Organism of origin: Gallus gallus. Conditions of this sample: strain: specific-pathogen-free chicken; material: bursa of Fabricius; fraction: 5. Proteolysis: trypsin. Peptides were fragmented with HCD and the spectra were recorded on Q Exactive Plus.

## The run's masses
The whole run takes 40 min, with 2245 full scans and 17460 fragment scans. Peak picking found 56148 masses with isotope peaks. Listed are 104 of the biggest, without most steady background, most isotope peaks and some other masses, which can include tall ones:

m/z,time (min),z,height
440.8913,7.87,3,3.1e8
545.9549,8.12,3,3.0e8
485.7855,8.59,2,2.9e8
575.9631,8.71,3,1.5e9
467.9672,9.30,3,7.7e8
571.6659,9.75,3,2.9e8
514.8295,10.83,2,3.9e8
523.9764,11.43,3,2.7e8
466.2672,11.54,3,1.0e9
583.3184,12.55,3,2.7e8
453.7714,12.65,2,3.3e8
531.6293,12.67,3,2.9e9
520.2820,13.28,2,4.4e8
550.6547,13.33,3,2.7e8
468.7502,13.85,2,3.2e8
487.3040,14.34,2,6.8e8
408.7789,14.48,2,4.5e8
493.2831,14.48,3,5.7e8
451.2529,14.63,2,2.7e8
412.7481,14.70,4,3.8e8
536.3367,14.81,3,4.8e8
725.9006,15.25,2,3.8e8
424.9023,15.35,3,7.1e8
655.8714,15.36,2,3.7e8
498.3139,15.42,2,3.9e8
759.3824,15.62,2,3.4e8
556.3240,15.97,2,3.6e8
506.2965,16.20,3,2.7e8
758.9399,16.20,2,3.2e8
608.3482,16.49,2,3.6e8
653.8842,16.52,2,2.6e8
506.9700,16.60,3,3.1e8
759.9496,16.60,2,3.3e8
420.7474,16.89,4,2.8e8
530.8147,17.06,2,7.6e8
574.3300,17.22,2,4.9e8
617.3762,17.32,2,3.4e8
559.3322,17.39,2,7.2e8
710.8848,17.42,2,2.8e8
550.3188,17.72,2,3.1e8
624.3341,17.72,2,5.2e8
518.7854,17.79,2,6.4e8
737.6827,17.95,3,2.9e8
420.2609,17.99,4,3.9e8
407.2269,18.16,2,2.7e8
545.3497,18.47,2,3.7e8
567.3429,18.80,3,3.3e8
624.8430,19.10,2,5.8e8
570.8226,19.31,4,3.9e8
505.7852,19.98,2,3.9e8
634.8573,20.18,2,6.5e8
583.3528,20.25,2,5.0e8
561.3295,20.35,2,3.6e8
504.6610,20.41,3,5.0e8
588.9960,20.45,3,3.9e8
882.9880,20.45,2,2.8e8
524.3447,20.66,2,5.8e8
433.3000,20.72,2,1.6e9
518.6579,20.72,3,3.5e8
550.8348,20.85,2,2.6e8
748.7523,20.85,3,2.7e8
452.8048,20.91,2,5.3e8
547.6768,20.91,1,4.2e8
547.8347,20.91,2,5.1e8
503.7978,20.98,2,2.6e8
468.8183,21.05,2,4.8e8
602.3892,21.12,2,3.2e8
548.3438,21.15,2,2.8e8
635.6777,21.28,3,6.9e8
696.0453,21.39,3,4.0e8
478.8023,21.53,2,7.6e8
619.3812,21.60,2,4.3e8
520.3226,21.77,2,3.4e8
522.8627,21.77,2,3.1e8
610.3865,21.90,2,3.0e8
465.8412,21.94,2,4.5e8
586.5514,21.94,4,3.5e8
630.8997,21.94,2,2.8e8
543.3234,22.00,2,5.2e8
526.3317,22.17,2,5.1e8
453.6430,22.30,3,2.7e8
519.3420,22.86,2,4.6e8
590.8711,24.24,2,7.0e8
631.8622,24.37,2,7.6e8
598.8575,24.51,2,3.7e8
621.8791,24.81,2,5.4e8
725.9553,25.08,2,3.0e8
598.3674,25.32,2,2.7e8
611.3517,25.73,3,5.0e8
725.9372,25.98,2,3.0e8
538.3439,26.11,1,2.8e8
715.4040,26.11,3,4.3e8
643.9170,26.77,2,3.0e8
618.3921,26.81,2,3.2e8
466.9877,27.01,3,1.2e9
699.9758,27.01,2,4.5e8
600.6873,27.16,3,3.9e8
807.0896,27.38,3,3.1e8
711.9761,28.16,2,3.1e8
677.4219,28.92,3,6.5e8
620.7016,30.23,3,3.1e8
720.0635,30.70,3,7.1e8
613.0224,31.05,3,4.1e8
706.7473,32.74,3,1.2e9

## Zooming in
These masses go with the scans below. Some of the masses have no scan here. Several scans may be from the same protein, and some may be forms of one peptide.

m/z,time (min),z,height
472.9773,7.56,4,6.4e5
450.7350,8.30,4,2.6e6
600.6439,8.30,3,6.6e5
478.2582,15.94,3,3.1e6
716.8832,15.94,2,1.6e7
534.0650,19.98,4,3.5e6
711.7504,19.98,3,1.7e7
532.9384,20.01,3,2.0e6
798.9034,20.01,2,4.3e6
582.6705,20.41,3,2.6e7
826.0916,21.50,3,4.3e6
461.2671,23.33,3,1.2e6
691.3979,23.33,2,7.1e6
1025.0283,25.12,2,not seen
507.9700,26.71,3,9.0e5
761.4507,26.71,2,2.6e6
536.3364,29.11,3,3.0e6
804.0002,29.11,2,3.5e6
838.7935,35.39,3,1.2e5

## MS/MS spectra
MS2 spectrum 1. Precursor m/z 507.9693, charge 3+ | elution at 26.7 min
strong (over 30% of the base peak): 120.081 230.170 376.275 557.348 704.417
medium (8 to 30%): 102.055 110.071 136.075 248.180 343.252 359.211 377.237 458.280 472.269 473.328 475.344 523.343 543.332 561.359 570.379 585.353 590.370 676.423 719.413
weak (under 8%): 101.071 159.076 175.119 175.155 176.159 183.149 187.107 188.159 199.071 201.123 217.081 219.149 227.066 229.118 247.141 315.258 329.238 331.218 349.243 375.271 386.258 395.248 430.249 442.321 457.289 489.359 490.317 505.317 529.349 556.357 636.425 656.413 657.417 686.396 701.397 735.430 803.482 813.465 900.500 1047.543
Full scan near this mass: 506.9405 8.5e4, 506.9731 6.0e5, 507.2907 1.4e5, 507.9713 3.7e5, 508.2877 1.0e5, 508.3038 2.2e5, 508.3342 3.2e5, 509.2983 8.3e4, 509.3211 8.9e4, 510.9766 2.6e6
Candidate peptides:
#1 (tmt)-EVVFVEDVK(tmt), 99%
Source protein: E3 ubiquitin-protein ligase UBR5 (UBR5, A0A8V0YDJ7)
Ions assigned:
376.28	y1
475.34	y2
590.37	y3
719.41	y4
359.21	b1
458.28	b2
557.35	b3
704.42	b4
803.48	b5
1047.54	b7
701.40	y4-H2O
331.22	a1
529.35	a3
676.42	a4
201.12	VE-CO internal
219.15	VF-CO internal
229.12	VE internal
247.14	VF internal
102.06	immonium E
120.08	immonium F
230.17	whole tag

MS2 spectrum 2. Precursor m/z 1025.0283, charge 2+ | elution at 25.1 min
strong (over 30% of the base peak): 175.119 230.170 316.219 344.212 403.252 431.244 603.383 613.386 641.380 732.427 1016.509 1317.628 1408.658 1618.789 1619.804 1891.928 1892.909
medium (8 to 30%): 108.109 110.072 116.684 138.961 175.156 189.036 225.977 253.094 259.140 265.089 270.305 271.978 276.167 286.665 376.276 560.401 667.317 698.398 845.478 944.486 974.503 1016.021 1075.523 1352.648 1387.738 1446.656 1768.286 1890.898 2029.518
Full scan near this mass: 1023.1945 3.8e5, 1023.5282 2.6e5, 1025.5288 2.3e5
Candidate peptides:
#1 (tmt)-NSPLGFENNDEITITR, 99%
Source protein: Structural maintenance of chromosomes protein 2 (SMC2, Q90988)
Ions assigned:
175.12	y1
276.17	y2
603.38	y5
732.43	y6
1075.52	y9
1408.66	y12
1618.79	y14
344.21	b1
431.24	b2
641.38	b4
698.40	b5
845.48	b6
974.50	b7
1317.63	b10
1446.66	b11
259.14	y2-NH3
944.49	y8-NH3
667.32	y11-H2O 2+
316.22	a1
403.25	a2
613.39	a4
1016.02	prec-H2O 2+
1016.51	prec-NH3 2+
230.17	whole tag
1619.80	y14 isotope

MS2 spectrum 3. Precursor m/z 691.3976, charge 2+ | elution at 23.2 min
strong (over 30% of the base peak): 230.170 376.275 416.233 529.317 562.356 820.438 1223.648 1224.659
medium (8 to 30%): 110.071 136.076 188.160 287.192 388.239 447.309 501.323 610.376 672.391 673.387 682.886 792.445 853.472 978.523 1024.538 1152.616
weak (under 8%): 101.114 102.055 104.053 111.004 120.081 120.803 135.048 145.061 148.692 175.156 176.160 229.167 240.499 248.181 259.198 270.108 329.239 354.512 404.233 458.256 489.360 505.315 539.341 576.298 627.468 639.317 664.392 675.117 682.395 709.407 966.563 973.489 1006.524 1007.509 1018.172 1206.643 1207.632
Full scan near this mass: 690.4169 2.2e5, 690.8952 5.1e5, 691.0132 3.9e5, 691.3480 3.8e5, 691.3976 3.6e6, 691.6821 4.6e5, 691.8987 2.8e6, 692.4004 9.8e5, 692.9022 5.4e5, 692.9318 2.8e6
Candidate peptides:
#1 (tmt)-GELYQWK(tmt), 95%
Source protein: E3 ubiquitin-protein ligase UBR5 (UBR5, A0A8V0YDJ7)
Ions assigned:
376.28	y1
562.36	y2
853.47	y4
966.56	y5
287.19	b1
416.23	b2
529.32	b3
820.44	b5
1006.52	b6
673.39	y3-NH3
259.20	a1
388.24	a2
501.32	a3
792.45	a5
978.52	a6
682.40	prec-H2O 2+
682.89	prec-NH3 2+
102.06	immonium E
136.08	immonium Y
230.17	whole tag

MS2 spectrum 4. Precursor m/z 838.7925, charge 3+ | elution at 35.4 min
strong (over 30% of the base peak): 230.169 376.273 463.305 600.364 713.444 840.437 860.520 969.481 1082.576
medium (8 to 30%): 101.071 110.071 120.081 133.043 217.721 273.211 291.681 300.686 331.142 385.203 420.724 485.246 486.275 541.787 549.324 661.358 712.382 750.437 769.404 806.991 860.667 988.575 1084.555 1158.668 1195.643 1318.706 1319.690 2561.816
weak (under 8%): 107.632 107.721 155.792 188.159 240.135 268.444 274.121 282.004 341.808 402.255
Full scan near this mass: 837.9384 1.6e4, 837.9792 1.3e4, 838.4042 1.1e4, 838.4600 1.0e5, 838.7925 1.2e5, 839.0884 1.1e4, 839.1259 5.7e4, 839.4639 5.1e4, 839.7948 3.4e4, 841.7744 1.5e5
Candidate peptides:
#1 (tmt)-ATFYGAEILC(cam)GLQFLHSK(tmt) picked at isotope +1, 99%
Source protein: Protein kinase C delta type (PRKCD, F1P3G1)
Ions assigned:
376.27	y1
463.31	y2
600.36	y3
300.69	y3 2+
713.44	y4
860.52	y5
988.58	y6
1158.67	y8
1318.71	y9
402.26	b2
549.32	b3
712.38	b4
769.40	b5
840.44	b6
969.48	b7
1082.58	b8
1195.64	b9
291.68	y3-H2O 2+
486.28	y6-NH3 2+
273.21	a1
274.12	LC(cam) internal
331.14	LC(cam)G internal
485.25	FLHS internal
101.07	immonium Q
110.07	immonium H
120.08	immonium F
133.04	immonium C(cam)
230.17	whole tag

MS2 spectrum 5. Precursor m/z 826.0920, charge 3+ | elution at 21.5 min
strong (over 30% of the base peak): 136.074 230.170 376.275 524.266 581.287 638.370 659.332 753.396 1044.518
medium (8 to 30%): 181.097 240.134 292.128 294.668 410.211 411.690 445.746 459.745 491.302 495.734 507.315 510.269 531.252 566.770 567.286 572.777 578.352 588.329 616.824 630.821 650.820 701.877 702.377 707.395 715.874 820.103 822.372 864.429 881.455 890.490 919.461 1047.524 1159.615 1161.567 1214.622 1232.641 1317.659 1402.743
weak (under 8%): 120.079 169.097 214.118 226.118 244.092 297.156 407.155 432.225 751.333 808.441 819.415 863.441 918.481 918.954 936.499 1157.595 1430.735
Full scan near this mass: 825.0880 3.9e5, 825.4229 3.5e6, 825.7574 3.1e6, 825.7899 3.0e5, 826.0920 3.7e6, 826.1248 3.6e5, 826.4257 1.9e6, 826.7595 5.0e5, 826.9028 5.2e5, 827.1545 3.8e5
Candidate peptides:
#1 (tmt)-RSDSGSVENVGIYQDFDK(tmt) picked at isotope +2, 99%
Source protein: Protein kinase C delta type (PRKCD, F1P3G1)
Ions assigned:
376.28	y1
491.30	y2
638.37	y3
753.40	y4
881.46	y5
1044.52	y6
1157.60	y7
1214.62	y8
588.33	b3
294.67	b3 2+
819.42	b6
410.21	b6 2+
918.48	b7
459.75	b7 2+
1047.52	b8
524.27	b8 2+
1161.57	b9
581.29	b9 2+
630.82	b10 2+
1317.66	b11
659.33	b11 2+
1430.74	b12
715.87	b12 2+
918.95	b15 2+
863.44	y5-H2O
864.43	y5-NH3
432.23	y5-H2O 2+
572.78	b9-NH3 2+
650.82	b11-NH3 2+
890.49	a7
1402.74	a12
214.12	NV internal
244.09	EN internal
292.13	YQ internal
407.16	YQD internal
120.08	immonium F
136.07	immonium Y
230.17	whole tag
919.46	b15 2+ isotope

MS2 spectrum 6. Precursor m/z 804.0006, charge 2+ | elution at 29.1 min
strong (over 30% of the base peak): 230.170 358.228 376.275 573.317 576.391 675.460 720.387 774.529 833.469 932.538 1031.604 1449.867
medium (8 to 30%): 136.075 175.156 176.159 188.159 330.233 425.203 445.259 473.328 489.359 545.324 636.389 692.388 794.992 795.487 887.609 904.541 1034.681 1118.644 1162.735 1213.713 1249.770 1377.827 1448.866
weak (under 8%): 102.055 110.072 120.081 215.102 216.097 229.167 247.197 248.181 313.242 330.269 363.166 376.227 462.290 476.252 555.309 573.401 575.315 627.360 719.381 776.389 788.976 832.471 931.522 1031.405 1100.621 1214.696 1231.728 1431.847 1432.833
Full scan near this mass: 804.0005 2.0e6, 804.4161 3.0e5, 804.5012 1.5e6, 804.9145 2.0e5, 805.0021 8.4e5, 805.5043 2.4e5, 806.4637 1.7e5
Candidate peptides:
#1 (tmt)-QSQFLVVSLK(tmt), 99%
Source protein: Structural maintenance of chromosomes protein 2 (SMC2, Q90988)
Ions assigned:
376.28	y1
489.36	y2
576.39	y3
675.46	y4
774.53	y5
887.61	y6
1034.68	y7
1162.74	y8
1249.77	y9
358.23	b1
445.26	b2
573.32	b3
720.39	b4
833.47	b5
932.54	b6
1031.60	b7
1118.64	b8
1231.73	b9
555.31	b3-H2O
1100.62	b8-H2O
1213.71	b9-H2O
1214.70	b9-NH3
330.23	a1
545.32	a3
692.39	a4
904.54	a6
794.99	prec-H2O 2+
795.49	prec-NH3 2+
216.10	SQ internal
363.17	SQF internal
476.25	SQFL internal
120.08	immonium F
230.17	whole tag

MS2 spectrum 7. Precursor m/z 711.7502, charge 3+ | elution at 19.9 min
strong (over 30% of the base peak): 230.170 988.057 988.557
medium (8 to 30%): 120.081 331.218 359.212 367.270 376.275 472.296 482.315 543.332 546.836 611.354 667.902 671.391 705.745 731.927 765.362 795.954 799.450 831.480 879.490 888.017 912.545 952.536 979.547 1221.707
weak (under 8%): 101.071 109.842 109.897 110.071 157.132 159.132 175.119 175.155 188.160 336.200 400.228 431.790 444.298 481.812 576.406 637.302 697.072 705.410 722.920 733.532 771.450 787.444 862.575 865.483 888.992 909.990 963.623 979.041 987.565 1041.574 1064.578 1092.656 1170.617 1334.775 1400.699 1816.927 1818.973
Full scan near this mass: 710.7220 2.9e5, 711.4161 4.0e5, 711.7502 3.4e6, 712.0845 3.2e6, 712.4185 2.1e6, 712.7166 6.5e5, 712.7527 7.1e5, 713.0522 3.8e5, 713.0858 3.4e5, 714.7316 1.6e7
Candidate peptides:
#1 (tmt)-ELAQQIEETEK(tmt)K(tmt), 99%
Source protein: Structural maintenance of chromosomes protein 2 (SMC2, Q90988)
Ions assigned:
376.28	y1
733.53	y2
367.27	y2 2+
862.58	y3
431.79	y3 2+
963.62	y4
482.32	y4 2+
1092.66	y5
546.84	y5 2+
1221.71	y6
611.35	y6 2+
667.90	y7 2+
731.93	y8 2+
795.95	y9 2+
831.48	y10 2+
888.02	y11 2+
359.21	b1
472.30	b2
543.33	b3
671.39	b4
799.45	b5
1041.57	b7
1170.62	b8
1400.70	b10
879.49	b11 2+
722.92	y8-H2O 2+
787.44	y9-NH3 2+
331.22	a1
444.30	a2
771.45	a5
705.75	prec-H2O 3+
101.07	immonium Q
230.17	whole tag

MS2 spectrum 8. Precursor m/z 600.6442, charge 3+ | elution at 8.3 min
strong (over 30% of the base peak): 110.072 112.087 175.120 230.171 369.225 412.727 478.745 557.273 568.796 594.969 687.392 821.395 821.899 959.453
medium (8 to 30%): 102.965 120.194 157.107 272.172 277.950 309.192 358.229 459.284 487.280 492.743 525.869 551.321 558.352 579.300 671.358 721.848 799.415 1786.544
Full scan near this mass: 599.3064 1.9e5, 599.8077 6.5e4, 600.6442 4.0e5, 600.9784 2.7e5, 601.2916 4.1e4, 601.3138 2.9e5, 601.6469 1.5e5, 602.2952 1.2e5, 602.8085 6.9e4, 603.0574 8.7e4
Candidate peptides:
#1 (tmt)-QTVEHC(cam)QYRPPR, 99%
Source protein: E3 ubiquitin-protein ligase UBR5 (UBR5, A0A8V0YDJ7)
Ions assigned:
175.12	y1
272.17	y2
369.23	y3
557.27	y8 2+
721.85	y11 2+
358.23	b1
687.39	b4
412.73	b5 2+
492.74	b6 2+
157.11	y1-H2O
671.36	y5-NH3
799.42	y6-NH3
959.45	y7-NH3
594.97	prec-NH3 3+
110.07	immonium H
112.09	immonium R-NH3
230.17	whole tag

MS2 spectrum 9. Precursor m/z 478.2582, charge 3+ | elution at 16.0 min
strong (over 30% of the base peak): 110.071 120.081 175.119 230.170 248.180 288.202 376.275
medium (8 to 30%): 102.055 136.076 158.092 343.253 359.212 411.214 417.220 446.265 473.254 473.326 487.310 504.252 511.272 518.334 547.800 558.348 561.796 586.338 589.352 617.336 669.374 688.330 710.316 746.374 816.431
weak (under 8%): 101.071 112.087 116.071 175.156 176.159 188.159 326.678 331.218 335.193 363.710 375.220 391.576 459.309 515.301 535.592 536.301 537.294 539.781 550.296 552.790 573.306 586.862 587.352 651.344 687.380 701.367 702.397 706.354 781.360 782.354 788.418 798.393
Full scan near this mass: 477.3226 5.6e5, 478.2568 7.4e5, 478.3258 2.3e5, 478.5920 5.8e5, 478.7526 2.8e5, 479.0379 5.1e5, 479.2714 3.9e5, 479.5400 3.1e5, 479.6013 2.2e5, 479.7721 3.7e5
Candidate peptides:
#1 (tmt)-ENLTELSGGQR, 99%
Source protein: Structural maintenance of chromosomes protein 2 (SMC2, Q90988)
Ions assigned:
175.12	y1
417.22	y4
504.25	y5
617.34	y6
746.37	y7
359.21	b1
473.25	b2
586.34	b3
687.38	b4
816.43	b5
158.09	y1-NH3
669.37	b4-H2O
331.22	a1
558.35	a3
101.07	immonium Q
102.06	immonium E
112.09	immonium R-NH3
230.17	whole tag

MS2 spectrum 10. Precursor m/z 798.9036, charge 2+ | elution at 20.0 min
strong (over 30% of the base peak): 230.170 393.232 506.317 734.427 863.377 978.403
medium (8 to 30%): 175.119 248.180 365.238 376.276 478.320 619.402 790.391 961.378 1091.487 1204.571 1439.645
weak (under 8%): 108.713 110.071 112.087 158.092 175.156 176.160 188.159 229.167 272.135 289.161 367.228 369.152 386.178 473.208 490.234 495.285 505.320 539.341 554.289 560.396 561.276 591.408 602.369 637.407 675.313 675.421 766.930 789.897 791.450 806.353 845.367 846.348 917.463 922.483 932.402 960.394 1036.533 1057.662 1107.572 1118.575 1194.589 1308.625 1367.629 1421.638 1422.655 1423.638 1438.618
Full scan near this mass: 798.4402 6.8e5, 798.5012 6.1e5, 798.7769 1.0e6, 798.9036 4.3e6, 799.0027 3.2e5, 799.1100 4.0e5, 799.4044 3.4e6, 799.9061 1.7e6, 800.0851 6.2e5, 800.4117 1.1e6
Candidate peptides:
#1 (tmt)-YLIN(deam)GMNASNNR, 99%
Source protein: Structural maintenance of chromosomes protein 2 (SMC2, Q90988)
Ions assigned:
175.12	y1
289.16	y2
490.23	y4
561.28	y5
675.31	y6
806.35	y7
863.38	y8
978.40	y9
1091.49	y10
1204.57	y11
393.23	b1
506.32	b2
619.40	b3
734.43	b4
791.45	b5
922.48	b6
1036.53	b7
1107.57	b8
1194.59	b9
1308.63	b10
158.09	y1-NH3
272.14	y2-NH3
386.18	y3-NH3
473.21	y4-NH3
845.37	y8-H2O
846.35	y8-NH3
960.39	y9-H2O
961.38	y9-NH3
365.24	a1
478.32	a2
591.41	a3
789.90	prec-H2O 2+
790.39	prec-NH3 2+
112.09	immonium R-NH3
230.17	whole tag

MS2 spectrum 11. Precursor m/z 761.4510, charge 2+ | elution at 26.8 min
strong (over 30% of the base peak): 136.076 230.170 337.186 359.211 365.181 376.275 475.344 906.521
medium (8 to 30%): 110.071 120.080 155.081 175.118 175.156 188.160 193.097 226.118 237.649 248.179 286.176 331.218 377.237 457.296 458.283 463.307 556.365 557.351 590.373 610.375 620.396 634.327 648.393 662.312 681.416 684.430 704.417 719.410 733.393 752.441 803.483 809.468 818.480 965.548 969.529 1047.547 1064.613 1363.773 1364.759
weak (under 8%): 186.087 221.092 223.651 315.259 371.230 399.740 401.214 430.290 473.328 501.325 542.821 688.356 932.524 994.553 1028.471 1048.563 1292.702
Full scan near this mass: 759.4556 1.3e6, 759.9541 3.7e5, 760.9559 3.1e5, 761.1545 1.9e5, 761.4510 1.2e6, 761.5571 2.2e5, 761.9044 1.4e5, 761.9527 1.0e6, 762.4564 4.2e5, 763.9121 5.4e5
Same neutral mass as scan 1, at another charge and at about the same time. The peaks in common include that scan's b3, b4, b5, b7, y1, y2, y3 and y4.
Candidate peptides:
#1 (tmt)-EVVFVEDVK(tmt), 99%
Source protein: E3 ubiquitin-protein ligase UBR5 (UBR5, A0A8V0YDJ7)
Ions assigned:
376.28	y1
475.34	y2
590.37	y3
719.41	y4
818.48	y5
965.55	y6
1064.61	y7
359.21	b1
458.28	b2
557.35	b3
704.42	b4
803.48	b5
932.52	b6
1047.55	b7
331.22	a1
430.29	a2
752.44	prec-H2O 2+
120.08	immonium F
230.17	whole tag

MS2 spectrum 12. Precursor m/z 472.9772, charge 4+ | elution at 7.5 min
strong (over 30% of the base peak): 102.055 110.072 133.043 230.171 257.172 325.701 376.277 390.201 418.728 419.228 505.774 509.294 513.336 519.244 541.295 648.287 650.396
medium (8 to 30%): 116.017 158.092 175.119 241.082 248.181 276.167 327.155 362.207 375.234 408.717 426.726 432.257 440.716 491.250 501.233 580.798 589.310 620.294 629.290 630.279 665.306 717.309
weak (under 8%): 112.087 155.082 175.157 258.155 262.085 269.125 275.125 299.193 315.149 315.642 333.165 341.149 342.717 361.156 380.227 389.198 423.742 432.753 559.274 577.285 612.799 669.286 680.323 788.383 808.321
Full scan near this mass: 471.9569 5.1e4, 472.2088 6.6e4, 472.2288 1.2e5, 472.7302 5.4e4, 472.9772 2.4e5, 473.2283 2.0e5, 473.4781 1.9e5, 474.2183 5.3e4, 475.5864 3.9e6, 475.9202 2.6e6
Candidate peptides:
#1 (tmt)-C(cam)EEC(cam)AM(ox)NVHHK(tmt), 99%
Source protein: Protein kinase C delta type (PRKCD, F1P3G1)
Ions assigned:
376.28	y1
513.34	y2
257.17	y2 2+
650.40	y3
325.70	y3 2+
375.23	y4 2+
432.26	y5 2+
505.77	y6 2+
541.30	y7 2+
390.20	b1
519.24	b2
648.29	b3
808.32	b4
423.74	y5-NH3 2+
509.29	y7-CH4SO 2+
612.80	y8-NH3 2+
501.23	b2-H2O
630.28	b3-H2O
362.21	a1
491.25	a2
620.29	a3
262.09	M(ox)N internal
275.13	HH internal
361.16	M(ox)NV internal
102.06	immonium E
110.07	immonium H
133.04	immonium C(cam)
230.17	whole tag

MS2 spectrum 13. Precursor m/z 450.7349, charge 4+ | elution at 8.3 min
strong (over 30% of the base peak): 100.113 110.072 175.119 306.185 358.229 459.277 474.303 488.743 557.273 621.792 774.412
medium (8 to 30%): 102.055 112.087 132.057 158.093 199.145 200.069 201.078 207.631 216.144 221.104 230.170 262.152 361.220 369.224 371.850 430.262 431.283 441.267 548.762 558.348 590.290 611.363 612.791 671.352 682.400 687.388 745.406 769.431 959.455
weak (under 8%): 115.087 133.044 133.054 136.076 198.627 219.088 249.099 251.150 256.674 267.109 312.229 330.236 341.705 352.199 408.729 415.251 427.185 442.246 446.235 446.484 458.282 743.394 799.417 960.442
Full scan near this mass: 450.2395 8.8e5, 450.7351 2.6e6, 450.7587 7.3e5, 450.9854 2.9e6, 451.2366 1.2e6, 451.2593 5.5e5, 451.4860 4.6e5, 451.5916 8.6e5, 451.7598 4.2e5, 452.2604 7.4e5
The same neutral mass as scan 8, in a different charge state and at about the same time. The peaks in common include that scan's b1, b4, y1, y3 and y8 2+.
Candidate peptides:
#1 (tmt)-QTVEHC(cam)QYRPPR, 99%
Source protein: E3 ubiquitin-protein ligase UBR5 (UBR5, A0A8V0YDJ7)
Ions assigned:
175.12	y1
369.22	y3
408.73	y6 2+
488.74	y7 2+
557.27	y8 2+
371.85	y8 3+
621.79	y9 2+
358.23	b1
459.28	b2
558.35	b3
687.39	b4
158.09	y1-NH3
352.20	y3-NH3
799.42	y6-NH3
959.46	y7-NH3
548.76	y8-NH3 2+
612.79	y9-H2O 2+
441.27	b2-H2O
442.25	b2-NH3
330.24	a1
431.28	a2
446.24	prec-H2O 4+
249.10	EH-H2O internal
267.11	EH internal
102.06	immonium E
110.07	immonium H
112.09	immonium R-NH3
133.04	immonium C(cam)
136.08	immonium Y
230.17	whole tag
446.48	prec-H2O 4+ isotope

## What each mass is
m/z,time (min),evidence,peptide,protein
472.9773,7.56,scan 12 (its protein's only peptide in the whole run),(tmt)-C(cam)EEC(cam)AM(ox)NVHHK(tmt),PRKCD (rests on one peptide)
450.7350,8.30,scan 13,(tmt)-QTVEHC(cam)QYRPPR,UBR5
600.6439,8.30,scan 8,(tmt)-QTVEHC(cam)QYRPPR,UBR5
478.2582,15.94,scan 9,(tmt)-ENLTELSGGQR,SMC2
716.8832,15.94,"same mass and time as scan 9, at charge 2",(tmt)-ENLTELSGGQR,SMC2
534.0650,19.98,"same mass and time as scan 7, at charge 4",(tmt)-ELAQQIEETEK(tmt)K(tmt),SMC2
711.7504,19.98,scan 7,(tmt)-ELAQQIEETEK(tmt)K(tmt),SMC2
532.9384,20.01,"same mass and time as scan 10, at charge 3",(tmt)-YLIN(deam)GMNASNNR,SMC2
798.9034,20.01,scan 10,(tmt)-YLIN(deam)GMNASNNR,SMC2
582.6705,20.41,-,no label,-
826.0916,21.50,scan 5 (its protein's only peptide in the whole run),(tmt)-RSDSGSVENVGIYQDFDK(tmt) picked at isotope +2,PRKCD (rests on one peptide)
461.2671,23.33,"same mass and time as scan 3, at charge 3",(tmt)-GELYQWK(tmt),UBR5
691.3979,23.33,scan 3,(tmt)-GELYQWK(tmt),UBR5
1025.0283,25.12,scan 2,(tmt)-NSPLGFENNDEITITR,SMC2
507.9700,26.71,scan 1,(tmt)-EVVFVEDVK(tmt),UBR5
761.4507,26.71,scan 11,(tmt)-EVVFVEDVK(tmt),UBR5
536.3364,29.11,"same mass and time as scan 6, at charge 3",(tmt)-QSQFLVVSLK(tmt),SMC2
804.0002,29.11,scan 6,(tmt)-QSQFLVVSLK(tmt),SMC2
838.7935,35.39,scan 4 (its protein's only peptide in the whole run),(tmt)-ATFYGAEILC(cam)GLQFLHSK(tmt) picked at isotope +1,PRKCD (rests on one peptide)

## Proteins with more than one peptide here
- Scans 1, 3, 8, 11 and 13: 3 peptides of E3 ubiquitin-protein ligase UBR5 (UBR5, A0A8V0YDJ7). These scans cover residues 382-388, 649-657 and 1295-1306 of its 2807 residues.
- Scans 2, 6, 7, 9 and 10: 5 peptides of Structural maintenance of chromosomes protein 2 (SMC2, Q90988). These scans cover residues 90-105, 115-126, 276-287, 1080-1090 and 1137-1146 of its 1189 residues.
- Scans 4, 5 and 12: 3 peptides of Protein kinase C delta type (PRKCD, F1P3G1). These scans cover residues 259-269, 299-316 and 458-475 of its 699 residues.